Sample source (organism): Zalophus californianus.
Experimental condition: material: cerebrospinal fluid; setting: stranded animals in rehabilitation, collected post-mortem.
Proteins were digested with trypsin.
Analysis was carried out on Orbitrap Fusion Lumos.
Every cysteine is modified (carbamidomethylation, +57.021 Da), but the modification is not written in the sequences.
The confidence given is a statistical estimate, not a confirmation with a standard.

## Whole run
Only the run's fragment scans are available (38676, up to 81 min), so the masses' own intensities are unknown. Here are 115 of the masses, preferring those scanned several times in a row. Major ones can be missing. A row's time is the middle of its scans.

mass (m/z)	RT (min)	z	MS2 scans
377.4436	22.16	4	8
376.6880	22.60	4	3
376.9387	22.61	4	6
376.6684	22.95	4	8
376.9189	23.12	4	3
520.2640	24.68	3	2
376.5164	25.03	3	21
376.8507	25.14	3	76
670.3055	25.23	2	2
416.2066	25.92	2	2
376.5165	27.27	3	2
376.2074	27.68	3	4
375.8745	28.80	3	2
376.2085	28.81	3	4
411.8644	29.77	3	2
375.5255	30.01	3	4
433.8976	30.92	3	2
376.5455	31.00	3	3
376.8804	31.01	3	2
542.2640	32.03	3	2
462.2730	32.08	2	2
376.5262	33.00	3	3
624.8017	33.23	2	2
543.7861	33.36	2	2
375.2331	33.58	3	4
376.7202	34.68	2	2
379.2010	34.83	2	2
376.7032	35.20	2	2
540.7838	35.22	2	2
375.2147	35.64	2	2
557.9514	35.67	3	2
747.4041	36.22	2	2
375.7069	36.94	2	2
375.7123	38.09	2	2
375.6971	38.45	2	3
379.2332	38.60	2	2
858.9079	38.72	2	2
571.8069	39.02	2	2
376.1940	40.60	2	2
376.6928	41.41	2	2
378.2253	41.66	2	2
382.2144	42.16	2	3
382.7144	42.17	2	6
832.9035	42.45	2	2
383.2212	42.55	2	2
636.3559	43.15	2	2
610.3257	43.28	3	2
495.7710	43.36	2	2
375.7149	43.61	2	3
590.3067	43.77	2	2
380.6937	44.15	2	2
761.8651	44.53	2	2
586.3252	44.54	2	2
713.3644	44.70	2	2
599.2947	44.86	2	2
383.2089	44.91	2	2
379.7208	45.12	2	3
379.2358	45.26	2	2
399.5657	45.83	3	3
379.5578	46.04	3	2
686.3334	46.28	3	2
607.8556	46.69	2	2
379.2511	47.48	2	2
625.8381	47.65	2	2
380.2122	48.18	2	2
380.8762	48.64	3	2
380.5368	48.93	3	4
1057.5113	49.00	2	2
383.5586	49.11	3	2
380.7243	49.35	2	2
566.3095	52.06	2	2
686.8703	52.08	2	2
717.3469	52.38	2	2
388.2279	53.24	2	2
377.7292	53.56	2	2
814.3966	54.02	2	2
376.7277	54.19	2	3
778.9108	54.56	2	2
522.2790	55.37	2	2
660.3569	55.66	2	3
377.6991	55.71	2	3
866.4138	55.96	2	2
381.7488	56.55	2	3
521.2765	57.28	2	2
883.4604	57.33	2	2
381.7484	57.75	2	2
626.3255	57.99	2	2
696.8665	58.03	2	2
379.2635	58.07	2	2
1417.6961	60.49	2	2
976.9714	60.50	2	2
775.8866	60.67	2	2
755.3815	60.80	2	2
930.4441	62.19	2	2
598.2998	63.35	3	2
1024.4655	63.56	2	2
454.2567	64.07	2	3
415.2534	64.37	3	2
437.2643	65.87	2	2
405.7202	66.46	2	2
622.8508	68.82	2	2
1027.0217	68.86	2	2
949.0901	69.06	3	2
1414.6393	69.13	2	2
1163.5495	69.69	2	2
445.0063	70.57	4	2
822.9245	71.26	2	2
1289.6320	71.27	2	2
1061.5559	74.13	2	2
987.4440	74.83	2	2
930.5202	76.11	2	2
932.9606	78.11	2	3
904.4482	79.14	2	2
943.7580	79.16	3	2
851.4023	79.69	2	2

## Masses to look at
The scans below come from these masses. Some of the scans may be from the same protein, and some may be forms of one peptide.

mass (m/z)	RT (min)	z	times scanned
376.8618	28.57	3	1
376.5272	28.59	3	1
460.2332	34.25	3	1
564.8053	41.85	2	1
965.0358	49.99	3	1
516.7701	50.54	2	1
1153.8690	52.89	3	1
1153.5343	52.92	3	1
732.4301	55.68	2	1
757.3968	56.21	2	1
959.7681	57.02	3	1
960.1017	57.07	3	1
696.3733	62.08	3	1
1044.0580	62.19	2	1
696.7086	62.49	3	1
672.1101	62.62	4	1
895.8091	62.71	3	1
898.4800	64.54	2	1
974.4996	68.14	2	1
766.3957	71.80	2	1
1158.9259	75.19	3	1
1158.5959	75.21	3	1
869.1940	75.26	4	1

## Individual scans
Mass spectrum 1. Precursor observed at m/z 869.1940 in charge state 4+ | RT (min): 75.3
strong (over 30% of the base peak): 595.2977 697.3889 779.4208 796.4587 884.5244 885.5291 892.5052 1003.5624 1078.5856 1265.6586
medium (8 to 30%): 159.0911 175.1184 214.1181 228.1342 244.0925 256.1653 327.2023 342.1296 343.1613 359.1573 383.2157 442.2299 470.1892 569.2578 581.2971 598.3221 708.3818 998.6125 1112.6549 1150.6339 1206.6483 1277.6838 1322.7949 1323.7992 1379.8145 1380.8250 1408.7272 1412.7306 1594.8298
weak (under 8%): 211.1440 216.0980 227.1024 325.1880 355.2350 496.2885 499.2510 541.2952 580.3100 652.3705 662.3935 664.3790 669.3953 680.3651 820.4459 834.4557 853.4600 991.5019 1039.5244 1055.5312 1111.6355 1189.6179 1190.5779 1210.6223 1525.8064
Candidates, best first: {"VGVVDQVVPEDQVQSTAQSVMAQWLAIPDHAR": "99%"}
Protein: Enoyl-CoA delta isomerase 1, mitochondrial (ECI1, A0A6J2EHW4)
Fragment annotation:
  175.1184 y1
  383.2157 y3
  595.2977 y5
  708.3818 y6
  779.4208 y7
  892.5052 y8
  1078.5856 y9
  1206.6483 y10
  1277.6838 y11
  1408.7272 y12
  1594.8298 y14
  991.5019 y18^2+
  1055.5312 y19^2+
  256.1653 b3
  355.2350 b4
  598.3221 b6
  697.3889 b7
  796.4587 b8
  1265.6586 b12
  1189.6179 y10-NH3
  580.3100 b6-H2O
  581.2971 b6-NH3
  680.3651 b7-NH3
  669.3953 a7
  211.1440 internal IP
  216.0980 internal QS
  227.1024 internal PE
  228.1342 internal QV
  244.0925 internal DQ
  327.2023 internal QVV
  342.1296 internal PED
  343.1613 internal VDQ
  442.2299 internal VVDQ
  470.1892 internal PEDQ
  569.2578 internal PEDQV
  159.0911 imm(W)

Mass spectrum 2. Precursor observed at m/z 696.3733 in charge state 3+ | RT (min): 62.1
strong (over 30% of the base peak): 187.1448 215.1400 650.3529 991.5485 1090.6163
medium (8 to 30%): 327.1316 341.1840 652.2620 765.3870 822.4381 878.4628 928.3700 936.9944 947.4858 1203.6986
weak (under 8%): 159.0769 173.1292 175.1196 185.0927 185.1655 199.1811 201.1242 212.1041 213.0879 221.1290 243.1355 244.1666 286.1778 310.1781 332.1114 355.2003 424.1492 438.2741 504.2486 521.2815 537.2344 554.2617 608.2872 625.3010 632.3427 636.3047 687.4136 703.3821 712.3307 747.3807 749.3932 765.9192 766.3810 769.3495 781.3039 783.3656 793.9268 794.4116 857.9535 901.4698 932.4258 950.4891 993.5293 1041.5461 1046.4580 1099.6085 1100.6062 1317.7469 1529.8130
Candidates, best first: {"TLASAGGPDNLVLLDPDKYK": "99%"}
Protein: Alpha-adducin (ADD1, A0A6J2DE88)
Fragment annotation:
  310.1781 y2
  438.2741 y3
  650.3529 y5
  765.3870 y6
  878.4628 y7
  991.5485 y8
  1090.6163 y9
  1203.6986 y10
  1317.7469 y11
  1529.8130 y13
  793.9268 y14^2+
  822.4381 y15^2+
  857.9535 y16^2+
  901.4698 y17^2+
  936.9944 y18^2+
  993.5293 y19^2+
  215.1400 b2
  286.1778 b3
  632.3427 y5-H2O
  747.3807 y6-H2O
  355.2003 b4-H2O
  187.1448 a2
  159.0769 internal AS
  185.0927 internal PD-CO
  212.1041 internal GGP
  213.0879 internal PD
  327.1316 internal PDN
  341.1840 internal PDK
  504.2486 internal PDKY

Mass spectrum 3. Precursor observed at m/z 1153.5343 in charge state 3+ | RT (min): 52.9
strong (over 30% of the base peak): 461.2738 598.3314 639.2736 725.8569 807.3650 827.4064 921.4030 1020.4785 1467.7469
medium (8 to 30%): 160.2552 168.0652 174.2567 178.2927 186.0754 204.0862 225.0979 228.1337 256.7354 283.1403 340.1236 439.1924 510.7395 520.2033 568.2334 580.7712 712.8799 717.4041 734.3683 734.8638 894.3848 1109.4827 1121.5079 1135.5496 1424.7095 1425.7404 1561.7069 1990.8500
Candidates, best first: {"HSDVEAPANVTGYSFAGDGDPGTCSPLRHSVQ(deam)K picked at isotope +1": "90%"}
Protein: Alpha-adducin (ADD1, A0A6J2DE88)
Fragment annotation:
  1467.7469 y13
  734.3683 y13^2+
  225.0979 b2
  340.1236 b3
  439.1924 b4
  568.2334 b5
  639.2736 b6
  807.3650 b8
  921.4030 b9
  1020.4785 b10
  510.7395 b10^2+
  1121.5079 b11
  1990.8500 b20
  725.8569 y13-NH3^2+
  580.7712 b12-H2O^2+
  283.1403 internal PAN
  734.8638 y13^2+ 13C

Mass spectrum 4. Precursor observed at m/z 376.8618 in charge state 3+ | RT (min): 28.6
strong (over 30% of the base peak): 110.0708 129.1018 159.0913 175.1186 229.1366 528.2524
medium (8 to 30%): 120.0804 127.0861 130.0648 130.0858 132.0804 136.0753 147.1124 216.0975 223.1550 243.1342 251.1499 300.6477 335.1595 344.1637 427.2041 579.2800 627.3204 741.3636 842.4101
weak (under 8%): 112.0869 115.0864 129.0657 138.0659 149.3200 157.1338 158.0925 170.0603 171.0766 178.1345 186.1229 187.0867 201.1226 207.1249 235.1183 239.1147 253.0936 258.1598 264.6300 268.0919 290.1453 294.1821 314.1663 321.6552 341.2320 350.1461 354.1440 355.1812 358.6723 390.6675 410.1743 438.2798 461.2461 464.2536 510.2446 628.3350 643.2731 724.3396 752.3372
Candidates, best first: {"VWTNVTHDR picked at isotope +1": "98%"}
Protein: Alpha-adducin (ADD1, A0A6J2DE88)
Fragment annotation:
  175.1186 y1
  290.1453 y2
  427.2041 y3
  528.2524 y4
  264.6300 y4^2+
  627.3204 y5
  314.1663 y5^2+
  741.3636 y6
  842.4101 y7
  158.0925 y1-NH3
  410.1743 y3-NH3
  510.2446 y4-H2O
  724.3396 y6-NH3
  258.1598 a2
  201.1226 internal VT
  216.0975 internal TN
  239.1147 internal TH
  253.0936 internal HD
  110.0708 imm(H)
  112.0869 imm(R-NH3)
  159.0913 imm(W)

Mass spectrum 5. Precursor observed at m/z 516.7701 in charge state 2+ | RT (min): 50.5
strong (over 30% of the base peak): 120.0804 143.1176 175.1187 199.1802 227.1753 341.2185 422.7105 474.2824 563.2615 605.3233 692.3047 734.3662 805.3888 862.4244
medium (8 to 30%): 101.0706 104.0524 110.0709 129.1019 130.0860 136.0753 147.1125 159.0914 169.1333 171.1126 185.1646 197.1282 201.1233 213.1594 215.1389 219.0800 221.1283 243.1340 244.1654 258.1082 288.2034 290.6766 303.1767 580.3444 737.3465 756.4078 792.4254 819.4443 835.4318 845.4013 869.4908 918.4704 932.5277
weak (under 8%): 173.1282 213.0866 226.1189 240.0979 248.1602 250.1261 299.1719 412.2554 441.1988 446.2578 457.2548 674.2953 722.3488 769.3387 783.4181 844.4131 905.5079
Candidates, best first: {"AVQEMWLR": "99%"}
Protein: Enoyl-CoA delta isomerase 1, mitochondrial (ECI1, A0A6J2EHW4)
Fragment annotation:
  175.1187 y1
  288.2034 y2
  474.2824 y3
  605.3233 y4
  734.3662 y5
  862.4244 y6
  171.1126 b2
  299.1719 b3
  457.2548 y3-NH3
  844.4131 y6-H2O
  845.4013 y6-NH3
  422.7105 y6-H2O^2+
  143.1176 a2
  101.0706 imm(Q)
  104.0524 imm(M)
  159.0914 imm(W)

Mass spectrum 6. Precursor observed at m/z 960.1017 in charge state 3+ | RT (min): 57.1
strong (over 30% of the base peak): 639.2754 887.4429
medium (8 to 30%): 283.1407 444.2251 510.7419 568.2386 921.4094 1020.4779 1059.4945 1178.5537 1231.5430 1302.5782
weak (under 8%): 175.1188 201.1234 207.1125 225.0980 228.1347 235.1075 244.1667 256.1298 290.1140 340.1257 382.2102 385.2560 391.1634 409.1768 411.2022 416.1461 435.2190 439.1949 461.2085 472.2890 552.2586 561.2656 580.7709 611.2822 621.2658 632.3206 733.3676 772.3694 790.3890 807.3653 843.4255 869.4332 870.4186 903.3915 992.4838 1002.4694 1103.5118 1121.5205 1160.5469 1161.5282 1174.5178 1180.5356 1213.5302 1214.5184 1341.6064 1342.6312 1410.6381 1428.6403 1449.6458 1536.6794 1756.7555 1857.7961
Candidates, best first: {"HSDVEAPANVTGYSFAGDGDPGTCSPLR picked at isotope +1": "99%"}
Protein: Alpha-adducin (ADD1, A0A6J2DE88)
Fragment annotation:
  175.1188 y1
  385.2560 y3
  472.2890 y4
  632.3206 y5
  733.3676 y6
  790.3890 y7
  887.4429 y8
  444.2251 y8^2+
  1002.4694 y9
  1059.4945 y10
  1174.5178 y11
  1231.5430 y12
  1302.5782 y13
  1449.6458 y14
  1536.6794 y15
  1756.7555 y17
  1857.7961 y18
  225.0980 b2
  340.1257 b3
  439.1949 b4
  568.2386 b5
  639.2754 b6
  807.3653 b8
  921.4094 b9
  461.2085 b9^2+
  1020.4779 b10
  510.7419 b10^2+
  1121.5205 b11
  561.2656 b11^2+
  1178.5537 b12
  1341.6064 b13
  1428.6403 b14
  228.1347 y4-NH3^2+
  869.4332 y8-H2O
  870.4186 y8-NH3
  435.2190 y8-H2O^2+
  1213.5302 y12-H2O
  1214.5184 y12-NH3
  621.2658 b6-H2O
  903.3915 b9-H2O
  1103.5118 b11-H2O
  552.2586 b11-H2O^2+
  1161.5282 b12-NH3
  580.7709 b12-H2O^2+
  1410.6381 b14-H2O
  411.2022 a4
  611.2822 a6
  992.4838 a10
  201.1234 internal VT
  207.1125 internal SF-CO
  235.1075 internal SF
  256.1298 internal PGT
  283.1407 internal PAN
  382.2102 internal PANV
  391.1634 internal FAGD

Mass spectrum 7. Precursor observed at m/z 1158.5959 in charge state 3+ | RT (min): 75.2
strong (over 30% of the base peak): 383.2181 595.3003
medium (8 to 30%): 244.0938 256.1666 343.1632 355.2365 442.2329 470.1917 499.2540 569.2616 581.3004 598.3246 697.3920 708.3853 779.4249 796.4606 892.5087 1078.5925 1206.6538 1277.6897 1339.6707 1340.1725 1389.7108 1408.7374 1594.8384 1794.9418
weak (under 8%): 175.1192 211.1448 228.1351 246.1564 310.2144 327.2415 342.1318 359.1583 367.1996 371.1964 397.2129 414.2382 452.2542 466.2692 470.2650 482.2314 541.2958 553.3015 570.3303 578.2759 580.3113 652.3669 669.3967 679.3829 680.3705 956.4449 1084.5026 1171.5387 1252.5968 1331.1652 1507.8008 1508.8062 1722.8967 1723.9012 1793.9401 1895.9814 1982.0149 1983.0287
The same neutral mass as scan 1, at another charge and at about the same time. The peaks in common include that scan's y6, y7, y8, y9, y10, y11, y12 and y14.
Candidates, best first: {"VGVVDQVVPEDQVQSTAQSVMAQWLAIPDHAR": "99%"}
Protein: Enoyl-CoA delta isomerase 1, mitochondrial (ECI1, A0A6J2EHW4)
Fragment annotation:
  175.1192 y1
  246.1564 y2
  383.2181 y3
  595.3003 y5
  708.3853 y6
  779.4249 y7
  892.5087 y8
  1078.5925 y9
  1206.6538 y10
  1277.6897 y11
  1408.7374 y12
  1507.8008 y13
  1594.8384 y14
  1722.8967 y15
  1793.9401 y16
  1982.0149 y18
  1339.6707 y24^2+
  256.1666 b3
  355.2365 b4
  470.2650 b5
  598.3246 b6
  697.3920 b7
  796.4606 b8
  578.2759 y5-NH3
  1331.1652 y24-NH3^2+
  452.2542 b5-H2O
  580.3113 b6-H2O
  581.3004 b6-NH3
  679.3829 b7-H2O
  680.3705 b7-NH3
  327.2415 a4
  570.3303 a6
  669.3967 a7
  211.1448 internal IP
  228.1351 internal QV
  244.0938 internal DQ
  342.1318 internal PED
  343.1632 internal VDQ
  371.1964 internal GVVD
  397.2129 internal AIPD
  442.2329 internal VVDQ
  470.1917 internal PEDQ
  569.2616 internal PEDQV
  1340.1725 y24^2+ 13C
  1508.8062 y13 13C
  1723.9012 y15 13C
  1794.9418 y16 13C
  1983.0287 y18 13C

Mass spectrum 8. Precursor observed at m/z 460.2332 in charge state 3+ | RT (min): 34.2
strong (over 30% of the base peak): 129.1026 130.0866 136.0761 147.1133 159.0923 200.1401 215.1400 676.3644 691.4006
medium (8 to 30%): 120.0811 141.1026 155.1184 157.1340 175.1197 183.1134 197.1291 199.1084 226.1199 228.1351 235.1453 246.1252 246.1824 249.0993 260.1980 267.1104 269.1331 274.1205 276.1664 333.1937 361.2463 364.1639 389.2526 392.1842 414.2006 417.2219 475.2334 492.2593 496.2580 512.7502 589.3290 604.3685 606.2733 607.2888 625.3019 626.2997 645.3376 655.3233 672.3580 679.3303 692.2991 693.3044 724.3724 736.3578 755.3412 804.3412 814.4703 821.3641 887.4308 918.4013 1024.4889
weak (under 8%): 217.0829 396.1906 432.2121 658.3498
Candidates, best first: {"KPEHYVEYWK": "99%"}
Protein: Enoyl-CoA delta isomerase 1, mitochondrial (ECI1, A0A6J2EHW4)
Fragment annotation:
  147.1133 y1
  333.1937 y2
  496.2580 y3
  625.3019 y4
  724.3724 y5
  887.4308 y6
  1024.4889 y7
  512.7502 y7^2+
  492.2593 b4
  655.3233 b5
  129.1026 y1-H2O
  130.0866 y1-NH3
  607.2888 y4-H2O
  475.2334 b4-NH3
  364.1639 internal PEH
  392.1842 internal YVE
  626.2997 internal PEHYV
  755.3412 internal PEHYVE
  136.0761 imm(Y)
  159.0923 imm(W)

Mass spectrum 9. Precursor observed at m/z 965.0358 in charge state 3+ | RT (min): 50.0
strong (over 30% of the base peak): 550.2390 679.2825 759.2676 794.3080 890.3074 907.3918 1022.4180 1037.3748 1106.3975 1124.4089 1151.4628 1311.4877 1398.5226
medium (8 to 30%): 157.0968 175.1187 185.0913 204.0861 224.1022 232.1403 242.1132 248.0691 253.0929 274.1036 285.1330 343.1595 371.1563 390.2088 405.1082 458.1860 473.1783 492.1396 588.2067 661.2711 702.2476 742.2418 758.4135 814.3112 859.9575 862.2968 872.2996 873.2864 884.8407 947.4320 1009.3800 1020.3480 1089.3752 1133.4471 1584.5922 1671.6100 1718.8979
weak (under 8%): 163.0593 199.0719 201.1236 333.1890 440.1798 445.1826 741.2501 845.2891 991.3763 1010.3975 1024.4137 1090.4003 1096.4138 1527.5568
Candidates, best first: not identified
Seems to contain ions of: DGYHDNGMFSPSGESCEDIDECGTGR, charge 3, m/z 964.70; its peaks: y1 175.1187, y2 232.1403, y3 333.1890, y4 390.2088, b4 473.1783, y5 550.2390, b5 588.2067, y6 679.2825, b6 702.2476, b7 759.2676, y7 794.3080, b8 890.3074, y8 907.3918, y9 1022.4180, b9 1037.3748, b10 1124.4089, y10 1151.4628, y11 1311.4877, y12 1398.5226, y14 1584.5922

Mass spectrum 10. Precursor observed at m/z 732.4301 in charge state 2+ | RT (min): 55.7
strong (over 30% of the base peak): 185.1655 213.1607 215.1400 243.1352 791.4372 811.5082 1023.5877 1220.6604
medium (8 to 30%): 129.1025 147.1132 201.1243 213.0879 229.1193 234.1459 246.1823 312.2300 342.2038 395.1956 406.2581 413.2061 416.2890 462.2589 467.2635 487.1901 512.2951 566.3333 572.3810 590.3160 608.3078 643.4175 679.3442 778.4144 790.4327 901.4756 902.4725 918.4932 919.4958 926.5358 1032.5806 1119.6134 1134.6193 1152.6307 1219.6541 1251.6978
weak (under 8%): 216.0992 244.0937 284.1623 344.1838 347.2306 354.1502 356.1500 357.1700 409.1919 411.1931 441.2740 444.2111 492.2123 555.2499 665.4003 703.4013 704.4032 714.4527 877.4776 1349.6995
Candidates, best first: {"VLVEPDPAAGVAVVK": "99%"}
Protein: Enoyl-CoA delta isomerase 1, mitochondrial (ECI1, A0A6J2EHW4)
Fragment annotation:
  147.1132 y1
  246.1823 y2
  416.2890 y4
  572.3810 y6
  643.4175 y7
  714.4527 y8
  811.5082 y9
  406.2581 y9^2+
  926.5358 y10
  1023.5877 y11
  512.2951 y11^2+
  1152.6307 y12
  1251.6978 y13
  213.1607 b2
  312.2300 b3
  441.2740 b4
  1119.6134 b12
  129.1025 y1-H2O
  1134.6193 y12-H2O
  185.1655 a2
  201.1243 internal VE-CO
  213.0879 internal PD
  229.1193 internal VE
  342.2038 internal LVE
  467.2635 internal PAAGVA

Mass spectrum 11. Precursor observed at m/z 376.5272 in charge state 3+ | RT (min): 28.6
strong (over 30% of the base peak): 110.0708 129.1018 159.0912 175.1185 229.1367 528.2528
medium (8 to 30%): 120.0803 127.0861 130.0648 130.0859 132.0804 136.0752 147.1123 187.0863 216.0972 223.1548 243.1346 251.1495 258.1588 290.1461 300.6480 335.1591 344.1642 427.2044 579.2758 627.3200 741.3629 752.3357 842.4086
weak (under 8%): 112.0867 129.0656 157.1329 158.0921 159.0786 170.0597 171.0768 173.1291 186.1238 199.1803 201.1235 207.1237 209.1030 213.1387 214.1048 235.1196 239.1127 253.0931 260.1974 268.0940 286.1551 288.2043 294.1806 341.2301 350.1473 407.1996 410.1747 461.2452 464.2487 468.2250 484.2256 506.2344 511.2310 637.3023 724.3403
Candidates, best first: {"VWTNVTHDR": "98%"}
Protein: Alpha-adducin (ADD1, A0A6J2DE88)
Fragment annotation:
  175.1185 y1
  290.1461 y2
  427.2044 y3
  214.1048 y3^2+
  528.2528 y4
  627.3200 y5
  741.3629 y6
  842.4086 y7
  286.1551 b2
  158.0921 y1-NH3
  410.1747 y3-NH3
  511.2310 y4-NH3
  724.3403 y6-NH3
  506.2344 y8-NH3^2+
  468.2250 b8-H2O^2+
  258.1588 a2
  173.1291 internal VT-CO
  201.1235 internal VT
  216.0972 internal TN
  239.1127 internal TH
  253.0931 internal HD
  110.0708 imm(H)
  112.0867 imm(R-NH3)
  159.0912 imm(W)

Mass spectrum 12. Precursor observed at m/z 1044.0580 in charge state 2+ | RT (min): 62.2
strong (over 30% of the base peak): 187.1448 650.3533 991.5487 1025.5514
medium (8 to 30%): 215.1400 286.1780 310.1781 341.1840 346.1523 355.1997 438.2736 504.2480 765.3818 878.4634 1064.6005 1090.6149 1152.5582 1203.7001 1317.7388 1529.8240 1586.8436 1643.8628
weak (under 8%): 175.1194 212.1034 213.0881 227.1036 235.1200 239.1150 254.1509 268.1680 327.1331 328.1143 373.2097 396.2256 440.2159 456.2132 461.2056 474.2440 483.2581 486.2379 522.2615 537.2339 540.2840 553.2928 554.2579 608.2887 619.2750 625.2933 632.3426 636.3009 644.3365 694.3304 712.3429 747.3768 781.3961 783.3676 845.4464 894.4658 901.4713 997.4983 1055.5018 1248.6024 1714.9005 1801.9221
The same neutral mass as scan 2, at another charge and at about the same time. Recurring here: that scan's y6, y7, y8, y9, y10, y11, y13 and y17^2+.
Candidates, best first: {"TLASAGGPDNLVLLDPDKYK": "99%"}
Protein: Alpha-adducin (ADD1, A0A6J2DE88)
Fragment annotation:
  310.1781 y2
  438.2736 y3
  553.2928 y4
  650.3533 y5
  765.3818 y6
  878.4634 y7
  991.5487 y8
  1090.6149 y9
  1203.7001 y10
  1317.7388 y11
  1529.8240 y13
  1586.8436 y14
  1643.8628 y15
  1714.9005 y16
  1801.9221 y17
  901.4713 y17^2+
  215.1400 b2
  286.1780 b3
  373.2097 b4
  997.4983 b11
  632.3426 y5-H2O
  747.3768 y6-H2O
  268.1680 b3-H2O
  355.1997 b4-H2O
  483.2581 b6-H2O
  540.2840 b7-H2O
  187.1448 a2
  212.1034 internal GGP
  213.0881 internal PD
  327.1331 internal PDN
  328.1143 internal DPD
  341.1840 internal PDK
  440.2159 internal PDNL
  456.2132 internal DPDK
  504.2480 internal PDKY

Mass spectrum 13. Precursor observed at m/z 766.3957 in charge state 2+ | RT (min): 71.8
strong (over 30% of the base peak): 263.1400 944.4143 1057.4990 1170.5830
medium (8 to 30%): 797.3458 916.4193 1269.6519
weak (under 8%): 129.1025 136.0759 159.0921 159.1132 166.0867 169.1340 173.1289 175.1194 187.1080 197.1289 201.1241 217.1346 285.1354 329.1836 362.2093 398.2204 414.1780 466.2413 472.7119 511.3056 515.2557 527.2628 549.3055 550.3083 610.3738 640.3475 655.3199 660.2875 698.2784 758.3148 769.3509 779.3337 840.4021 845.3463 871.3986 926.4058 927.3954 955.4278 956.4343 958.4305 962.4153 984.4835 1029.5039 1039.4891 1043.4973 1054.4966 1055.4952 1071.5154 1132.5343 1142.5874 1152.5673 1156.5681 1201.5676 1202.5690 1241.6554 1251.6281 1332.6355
Candidates, best first: {"VSSEQEHFLIVPF": "99%"}
Protein: Alpha-adducin (ADD1, A0A6J2DE88)
Fragment annotation:
  166.0867 y1
  263.1400 y2
  362.2093 y3
  187.1080 b2
  660.2875 b6
  797.3458 b7
  944.4143 b8
  472.7119 b8^2+
  1057.4990 b9
  1170.5830 b10
  1269.6519 b11
  779.3337 b7-H2O
  926.4058 b8-H2O
  927.3954 b8-NH3
  1039.4891 b9-H2O
  1152.5673 b10-H2O
  159.1132 a2
  769.3509 a7
  916.4193 a8
  1029.5039 a9
  1142.5874 a10
  1241.6554 a11
  169.1340 internal VP-CO
  197.1289 internal VP
  285.1354 internal HF
  398.2204 internal HFL
  414.1780 internal EHF
  511.3056 internal HFLI
  527.2628 internal EHFL

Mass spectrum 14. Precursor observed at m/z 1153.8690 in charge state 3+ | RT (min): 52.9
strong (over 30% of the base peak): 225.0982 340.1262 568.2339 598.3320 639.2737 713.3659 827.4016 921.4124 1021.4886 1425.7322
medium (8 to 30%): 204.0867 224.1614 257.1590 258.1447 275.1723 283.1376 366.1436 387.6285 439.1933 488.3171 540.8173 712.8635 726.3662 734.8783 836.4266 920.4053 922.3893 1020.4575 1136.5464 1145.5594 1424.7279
Candidates, best first: {"HSDVEAPANVTGYSFAGDGDPGTCSPLRHSVQK picked at isotope +3": "45%", "HSDVEAPAN(deam)VTGYSFAGDGDPGTCSPLRHSVQK picked at isotope +2": "45%"}
Protein: Alpha-adducin (ADD1, A0A6J2DE88)
Fragment annotation (best match):
  275.1723 y2
  598.3320 y5
  225.0982 b2
  340.1262 b3
  439.1933 b4
  568.2339 b5
  639.2737 b6
  921.4124 b9
  257.1590 y2-H2O
  258.1447 y2-NH3
  283.1376 internal PAN

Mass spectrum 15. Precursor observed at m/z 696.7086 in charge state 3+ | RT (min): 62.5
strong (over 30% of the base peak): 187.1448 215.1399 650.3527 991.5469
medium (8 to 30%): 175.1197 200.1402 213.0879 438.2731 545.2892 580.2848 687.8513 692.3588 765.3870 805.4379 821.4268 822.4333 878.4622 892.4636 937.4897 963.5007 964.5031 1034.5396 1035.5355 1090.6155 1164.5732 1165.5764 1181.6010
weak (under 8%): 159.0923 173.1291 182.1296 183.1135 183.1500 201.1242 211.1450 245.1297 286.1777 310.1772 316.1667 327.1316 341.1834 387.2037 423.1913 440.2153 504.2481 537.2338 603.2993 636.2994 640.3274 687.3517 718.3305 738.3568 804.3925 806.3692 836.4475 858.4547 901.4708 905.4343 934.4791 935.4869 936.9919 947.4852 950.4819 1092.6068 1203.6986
Candidates, best first: {"TLASAGGPDNLVLLDPDKYK picked at isotope +1": "99%"}
Protein: Alpha-adducin (ADD1, A0A6J2DE88)
Fragment annotation:
  310.1772 y2
  438.2731 y3
  650.3527 y5
  765.3870 y6
  878.4622 y7
  991.5469 y8
  1090.6155 y9
  1203.6986 y10
  822.4333 y15^2+
  901.4708 y17^2+
  936.9919 y18^2+
  215.1399 b2
  286.1777 b3
  892.4636 y17-H2O^2+
  187.1448 a2
  213.0879 internal PD
  327.1316 internal PDN
  341.1834 internal PDK
  440.2153 internal PDNL
  504.2481 internal PDKY
  937.4897 y18^2+ 13C

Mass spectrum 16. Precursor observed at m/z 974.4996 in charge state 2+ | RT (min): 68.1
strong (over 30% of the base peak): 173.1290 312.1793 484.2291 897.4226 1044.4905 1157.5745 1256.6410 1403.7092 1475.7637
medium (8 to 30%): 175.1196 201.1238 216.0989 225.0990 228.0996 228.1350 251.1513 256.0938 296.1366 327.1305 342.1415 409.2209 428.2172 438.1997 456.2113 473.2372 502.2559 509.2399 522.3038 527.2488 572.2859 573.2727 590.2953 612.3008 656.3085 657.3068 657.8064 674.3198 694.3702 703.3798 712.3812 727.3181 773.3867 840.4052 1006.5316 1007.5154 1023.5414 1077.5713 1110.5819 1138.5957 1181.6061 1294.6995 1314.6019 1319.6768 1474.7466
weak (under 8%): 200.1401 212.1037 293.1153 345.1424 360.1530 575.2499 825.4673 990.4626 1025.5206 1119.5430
Candidates, best first: {"GSTNLGVNQAGFVLHSAIY": "90%"}
Protein: Alpha-adducin (ADD1, A0A6J2DE88)
Fragment annotation:
  590.2953 y5
  703.3798 y6
  1006.5316 y9
  1077.5713 y10
  1319.6768 y12
  1475.7637 y14
  360.1530 b4
  473.2372 b5
  572.2859 y5-H2O
  228.0996 b3-H2O
  342.1415 b4-H2O
  456.2113 b5-NH3
  612.3008 b7-NH3

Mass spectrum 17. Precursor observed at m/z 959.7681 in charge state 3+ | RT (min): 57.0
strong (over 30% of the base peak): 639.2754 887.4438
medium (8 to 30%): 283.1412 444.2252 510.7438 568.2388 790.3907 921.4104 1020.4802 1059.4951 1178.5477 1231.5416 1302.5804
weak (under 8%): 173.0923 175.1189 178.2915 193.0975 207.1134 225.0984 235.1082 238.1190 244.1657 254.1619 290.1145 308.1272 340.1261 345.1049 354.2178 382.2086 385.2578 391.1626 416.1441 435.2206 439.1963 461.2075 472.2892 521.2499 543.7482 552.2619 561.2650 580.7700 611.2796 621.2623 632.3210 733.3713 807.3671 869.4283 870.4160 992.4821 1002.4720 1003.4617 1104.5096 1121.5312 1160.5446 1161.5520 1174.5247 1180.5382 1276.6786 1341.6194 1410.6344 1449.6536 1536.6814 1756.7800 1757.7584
Candidates, best first: {"HSDVEAPANVTGYSFAGDGDPGTCSPLR": "99%"}
Protein: Alpha-adducin (ADD1, A0A6J2DE88)
Fragment annotation:
  175.1189 y1
  385.2578 y3
  472.2892 y4
  632.3210 y5
  733.3713 y6
  790.3907 y7
  887.4438 y8
  444.2252 y8^2+
  1002.4720 y9
  1059.4951 y10
  1174.5247 y11
  1231.5416 y12
  1302.5804 y13
  1449.6536 y14
  1536.6814 y15
  1756.7800 y17
  225.0984 b2
  340.1261 b3
  439.1963 b4
  568.2388 b5
  639.2754 b6
  807.3671 b8
  921.4104 b9
  461.2075 b9^2+
  1020.4802 b10
  510.7438 b10^2+
  1121.5312 b11
  561.2650 b11^2+
  1178.5477 b12
  1341.6194 b13
  869.4283 y8-H2O
  870.4160 y8-NH3
  435.2206 y8-H2O^2+
  521.2499 y10-H2O^2+
  621.2623 b6-H2O
  1003.4617 b10-NH3
  1104.5096 b11-NH3
  552.2619 b11-H2O^2+
  1160.5446 b12-H2O
  580.7700 b12-H2O^2+
  1410.6344 b14-H2O
  611.2796 a6
  992.4821 a10
  207.1134 internal SF-CO
  235.1082 internal SF
  283.1412 internal PAN
  290.1145 internal GYS-H2O
  308.1272 internal GYS
  345.1049 internal GDGD
  382.2086 internal PANV
  391.1626 internal FAGD

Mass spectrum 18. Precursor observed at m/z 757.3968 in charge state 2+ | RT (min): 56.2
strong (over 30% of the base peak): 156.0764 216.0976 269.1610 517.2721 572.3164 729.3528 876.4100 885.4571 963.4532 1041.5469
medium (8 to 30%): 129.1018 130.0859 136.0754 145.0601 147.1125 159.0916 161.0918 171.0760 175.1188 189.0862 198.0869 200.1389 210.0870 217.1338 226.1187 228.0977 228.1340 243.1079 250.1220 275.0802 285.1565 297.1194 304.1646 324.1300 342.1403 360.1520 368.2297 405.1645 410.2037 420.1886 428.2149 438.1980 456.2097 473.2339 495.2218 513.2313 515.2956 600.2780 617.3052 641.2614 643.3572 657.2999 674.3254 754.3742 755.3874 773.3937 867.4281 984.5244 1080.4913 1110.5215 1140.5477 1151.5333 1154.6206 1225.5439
Compared with scan 16, the neutral mass is about 434.21 Da lighter. Recurring here: that scan's b4 and b5. Shifted by that mass: that scan's y9 to 572.3164 (y5 here), y10 to 643.3572 (y6 here), y12 to 885.4571 (y8 here), y14 to 1041.5469 (y10 here).
Candidates, best first: {"GSTNLGVNQAGFVLH": "99%"}
Protein: Alpha-adducin (ADD1, A0A6J2DE88)
Fragment annotation:
  156.0764 y1
  269.1610 y2
  368.2297 y3
  515.2956 y4
  572.3164 y5
  643.3572 y6
  885.4571 y8
  984.5244 y9
  1041.5469 y10
  1154.6206 y11
  145.0601 b2
  360.1520 b4
  473.2339 b5
  228.0977 b3-H2O
  342.1403 b4-H2O
  456.2097 b5-NH3
  513.2313 b6-NH3
  285.1565 internal NLG
  304.1646 internal GFV

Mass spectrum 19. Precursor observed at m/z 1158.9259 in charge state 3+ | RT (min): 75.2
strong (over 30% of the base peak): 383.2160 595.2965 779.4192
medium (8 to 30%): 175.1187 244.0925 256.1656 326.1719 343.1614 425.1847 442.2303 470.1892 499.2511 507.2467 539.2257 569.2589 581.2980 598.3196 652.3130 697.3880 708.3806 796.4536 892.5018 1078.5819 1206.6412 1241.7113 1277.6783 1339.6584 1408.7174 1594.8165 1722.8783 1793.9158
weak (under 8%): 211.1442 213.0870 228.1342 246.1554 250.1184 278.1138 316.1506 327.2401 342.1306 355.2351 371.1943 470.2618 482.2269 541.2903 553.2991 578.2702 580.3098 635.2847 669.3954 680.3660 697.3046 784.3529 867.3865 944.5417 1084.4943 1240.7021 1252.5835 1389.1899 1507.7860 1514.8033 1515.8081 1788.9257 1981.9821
Candidates, best first: {"VGVVDQVVPEDQVQSTAQSVMAQWLAIPDHAR picked at isotope +1": "99%"}
Protein: Enoyl-CoA delta isomerase 1, mitochondrial (ECI1, A0A6J2EHW4)
Fragment annotation:
  175.1187 y1
  246.1554 y2
  383.2160 y3
  595.2965 y5
  708.3806 y6
  779.4192 y7
  892.5018 y8
  1078.5819 y9
  1206.6412 y10
  1277.6783 y11
  1408.7174 y12
  1507.7860 y13
  1594.8165 y14
  1722.8783 y15
  1793.9158 y16
  1981.9821 y18
  1339.6584 y24^2+
  1389.1899 y25^2+
  256.1656 b3
  355.2351 b4
  470.2618 b5
  598.3196 b6
  697.3880 b7
  796.4536 b8
  578.2702 y5-NH3
  580.3098 b6-H2O
  581.2980 b6-NH3
  680.3660 b7-NH3
  327.2401 a4
  669.3954 a7
  211.1442 internal IP
  213.0870 internal PD
  228.1342 internal QV
  244.0925 internal DQ
  326.1719 internal VPE
  342.1306 internal PED
  343.1614 internal VDQ
  371.1943 internal GVVD
  442.2303 internal VVDQ
  470.1892 internal PEDQ
  569.2589 internal PEDQV

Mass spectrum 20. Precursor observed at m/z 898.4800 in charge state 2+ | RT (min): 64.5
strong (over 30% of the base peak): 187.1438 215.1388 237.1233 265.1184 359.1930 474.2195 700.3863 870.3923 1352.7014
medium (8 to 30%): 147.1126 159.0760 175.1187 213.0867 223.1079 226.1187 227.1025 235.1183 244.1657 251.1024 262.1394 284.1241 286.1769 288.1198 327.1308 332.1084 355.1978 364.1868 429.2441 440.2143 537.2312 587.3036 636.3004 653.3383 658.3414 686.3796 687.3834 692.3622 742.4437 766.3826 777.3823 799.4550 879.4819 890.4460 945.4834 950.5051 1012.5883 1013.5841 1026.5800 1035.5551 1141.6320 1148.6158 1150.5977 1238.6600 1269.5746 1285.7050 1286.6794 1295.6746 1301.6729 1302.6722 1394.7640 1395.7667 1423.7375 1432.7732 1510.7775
Relative to scan 2, the neutral mass is about 291.15 Da lighter. Recurring here: that scan's b2 and b3. Moved by the same mass: scan 2's y5 to 359.1930 (y3 here), y7 to 587.3036 (y5 here), y8 to 700.3863 (y6 here), y9 to 799.4550 (y7 here), y11 to 1026.5800 (y9 here).
Candidates, best first: {"TLASAGGPDNLVLLDPDK": "99%"}
Protein: Alpha-adducin (ADD1, A0A6J2DE88)
Fragment annotation:
  147.1126 y1
  262.1394 y2
  359.1930 y3
  474.2195 y4
  587.3036 y5
  700.3863 y6
  799.4550 y7
  1026.5800 y9
  1238.6600 y11
  1295.6746 y12
  1352.7014 y13
  1423.7375 y14
  1510.7775 y15
  215.1388 b2
  286.1769 b3
  355.1978 b4-H2O
  187.1438 a2
  159.0760 internal AS
  213.0867 internal PD
  327.1308 internal PDN
  440.2143 internal PDNL

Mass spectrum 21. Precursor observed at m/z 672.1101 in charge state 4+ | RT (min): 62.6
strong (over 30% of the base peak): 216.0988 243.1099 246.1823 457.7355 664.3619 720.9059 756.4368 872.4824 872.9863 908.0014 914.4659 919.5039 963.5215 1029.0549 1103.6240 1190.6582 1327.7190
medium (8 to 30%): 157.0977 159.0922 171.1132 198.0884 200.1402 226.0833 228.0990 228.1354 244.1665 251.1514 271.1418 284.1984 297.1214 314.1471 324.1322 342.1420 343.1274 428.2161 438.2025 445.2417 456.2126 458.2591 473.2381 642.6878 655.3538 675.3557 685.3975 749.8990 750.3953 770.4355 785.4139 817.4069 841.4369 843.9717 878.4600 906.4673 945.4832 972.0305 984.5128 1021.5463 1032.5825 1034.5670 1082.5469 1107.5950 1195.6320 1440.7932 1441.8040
Compared with scan 16, this peptide measures about 737.43 Da heavier. Shared peaks include that scan's b5. Shifted by that mass: scan 16's y5 to 1327.7190 (y12 here), y6 to 1440.7932 (y13 here).
Candidates, best first: {"GSTNLGVNQAGFVLHSAIYAARPDVK": "99%"}
Protein: Alpha-adducin (ADD1, A0A6J2DE88)
Fragment annotation:
  246.1823 y2
  458.2591 y4
  685.3975 y6
  756.4368 y7
  919.5039 y8
  1032.5825 y9
  1103.6240 y10
  1190.6582 y11
  1327.7190 y12
  664.3619 y12^2+
  1440.7932 y13
  720.9059 y13^2+
  770.4355 y14^2+
  843.9717 y15^2+
  872.4824 y16^2+
  908.0014 y17^2+
  972.0305 y18^2+
  1029.0549 y19^2+
  473.2381 b5
  655.3538 y12-H2O^2+
  963.5215 y18-NH3^2+
  228.0990 b3-H2O
  342.1420 b4-H2O
  343.1274 b4-NH3
  456.2126 b5-NH3
  445.2417 a5
  157.0977 internal GV
  171.1132 internal LG
  198.0884 internal TN-H2O
  200.1402 internal NL-CO
  216.0988 internal TN
  228.1354 internal NL
  243.1099 internal NQ
  251.1514 internal LH
  271.1418 internal GVN
  314.1471 internal NQA
  872.9863 y16^2+ 13C
  1441.8040 y13 13C

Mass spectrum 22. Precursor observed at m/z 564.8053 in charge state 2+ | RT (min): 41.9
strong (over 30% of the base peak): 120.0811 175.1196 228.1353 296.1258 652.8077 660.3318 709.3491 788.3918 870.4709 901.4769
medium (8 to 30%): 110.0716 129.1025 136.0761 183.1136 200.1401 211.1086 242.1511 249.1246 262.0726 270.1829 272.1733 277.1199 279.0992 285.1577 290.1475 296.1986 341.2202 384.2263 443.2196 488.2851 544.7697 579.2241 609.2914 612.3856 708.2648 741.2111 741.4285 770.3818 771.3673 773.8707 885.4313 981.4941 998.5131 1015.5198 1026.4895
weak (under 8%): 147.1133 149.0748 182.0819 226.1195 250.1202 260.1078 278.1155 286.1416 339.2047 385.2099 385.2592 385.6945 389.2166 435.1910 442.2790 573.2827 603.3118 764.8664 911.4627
Candidates, best first: {"INIQGDVVDR": "99%"}
Protein: Alpha-adducin (ADD1, A0A6J2DE88)
Fragment annotation:
  175.1196 y1
  290.1475 y2
  389.2166 y3
  488.2851 y4
  603.3118 y5
  660.3318 y6
  788.3918 y7
  901.4769 y8
  1015.5198 y9
  228.1353 b2
  341.2202 b3
  770.3818 y7-H2O
  771.3673 y7-NH3
  385.6945 y7-H2O^2+
  211.1086 b2-NH3
  200.1401 a2
  242.1511 internal IQ

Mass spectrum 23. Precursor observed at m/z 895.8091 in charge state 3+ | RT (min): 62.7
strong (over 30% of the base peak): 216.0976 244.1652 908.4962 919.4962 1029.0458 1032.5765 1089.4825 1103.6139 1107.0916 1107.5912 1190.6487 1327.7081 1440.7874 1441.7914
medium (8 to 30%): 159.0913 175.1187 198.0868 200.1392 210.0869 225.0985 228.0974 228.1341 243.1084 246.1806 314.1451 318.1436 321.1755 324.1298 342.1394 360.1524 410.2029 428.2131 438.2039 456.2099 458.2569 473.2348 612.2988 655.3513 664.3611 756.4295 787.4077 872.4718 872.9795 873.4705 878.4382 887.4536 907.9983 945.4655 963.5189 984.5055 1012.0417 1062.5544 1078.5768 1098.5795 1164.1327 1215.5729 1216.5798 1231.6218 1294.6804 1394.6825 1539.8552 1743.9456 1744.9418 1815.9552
The same neutral mass as scan 21, at another charge and at about the same time. The peaks in common include that scan's y10, y11, y12, y12^2+, y13, y16^2+, y17^2+ and y19^2+.
Candidates, best first: {"GSTNLGVNQAGFVLHSAIYAARPDVK": "99%"}
Protein: Alpha-adducin (ADD1, A0A6J2DE88)
Fragment annotation:
  246.1806 y2
  458.2569 y4
  756.4295 y7
  919.4962 y8
  1032.5765 y9
  1103.6139 y10
  1190.6487 y11
  1327.7081 y12
  664.3611 y12^2+
  1440.7874 y13
  1539.8552 y14
  1743.9456 y16
  872.4718 y16^2+
  907.9983 y17^2+
  1029.0458 y19^2+
  1078.5768 y20^2+
  1107.0916 y21^2+
  360.1524 b4
  473.2348 b5
  655.3513 y12-H2O^2+
  963.5189 y18-NH3^2+
  1098.5795 y21-NH3^2+
  228.0974 b3-H2O
  342.1394 b4-H2O
  456.2099 b5-NH3
  612.2988 b7-NH3
  198.0868 internal TN-H2O
  200.1392 internal NL-CO
  216.0976 internal TN
  225.0985 internal HS
  228.1341 internal NL
  243.1084 internal NQ
  314.1451 internal NQA
  872.9795 y16^2+ 13C
  908.4962 y17^2+ 13C
  1107.5912 y21^2+ 13C
  1441.7914 y13 13C
  1744.9418 y16 13C

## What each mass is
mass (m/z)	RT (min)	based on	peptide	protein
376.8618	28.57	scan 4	VWTNVTHDR picked at isotope +1	ADD1
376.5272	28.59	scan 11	VWTNVTHDR	ADD1
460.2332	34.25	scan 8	KPEHYVEYWK	ECI1
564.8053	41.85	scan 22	INIQGDVVDR	ADD1
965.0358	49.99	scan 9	unknown	-
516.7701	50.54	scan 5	AVQEMWLR	ECI1
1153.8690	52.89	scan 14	HSDVEAPANVTGYSFAGDGDPGTCSPLRHSVQK picked at isotope +3 (uncertain)	ADD1
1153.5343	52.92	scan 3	HSDVEAPANVTGYSFAGDGDPGTCSPLRHSVQ(deam)K picked at isotope +1	ADD1
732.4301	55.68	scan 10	VLVEPDPAAGVAVVK	ECI1
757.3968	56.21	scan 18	GSTNLGVNQAGFVLH	ADD1
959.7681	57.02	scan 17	HSDVEAPANVTGYSFAGDGDPGTCSPLR	ADD1
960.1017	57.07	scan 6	HSDVEAPANVTGYSFAGDGDPGTCSPLR picked at isotope +1	ADD1
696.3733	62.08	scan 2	TLASAGGPDNLVLLDPDKYK	ADD1
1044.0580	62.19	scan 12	TLASAGGPDNLVLLDPDKYK	ADD1
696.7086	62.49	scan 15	TLASAGGPDNLVLLDPDKYK picked at isotope +1	ADD1
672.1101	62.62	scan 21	GSTNLGVNQAGFVLHSAIYAARPDVK	ADD1
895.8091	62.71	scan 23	GSTNLGVNQAGFVLHSAIYAARPDVK	ADD1
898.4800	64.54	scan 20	TLASAGGPDNLVLLDPDK	ADD1
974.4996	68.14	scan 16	GSTNLGVNQAGFVLHSAIY	ADD1
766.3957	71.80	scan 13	VSSEQEHFLIVPF	ADD1
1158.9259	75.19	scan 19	VGVVDQVVPEDQVQSTAQSVMAQWLAIPDHAR picked at isotope +1	ECI1
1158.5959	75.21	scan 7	VGVVDQVVPEDQVQSTAQSVMAQWLAIPDHAR	ECI1
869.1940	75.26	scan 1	VGVVDQVVPEDQVQSTAQSVMAQWLAIPDHAR	ECI1

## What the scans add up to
- Scans 1, 5, 7, 8, 10 and 19: 4 peptides of Enoyl-CoA delta isomerase 1, mitochondrial (ECI1, A0A6J2EHW4). These scans cover residues 47-61, 117-134 and 220-251 of its 302 residues.
- Scans 2, 3, 4, 6, 11, 12, 13, 14, 15, 16, 17, 18, 20, 21, 22 and 23: 10 peptides of Alpha-adducin (ADD1, A0A6J2DE88). These scans cover residues 173-185, 200-235, 331-350, 407-439 and 472-480 of its 804 residues.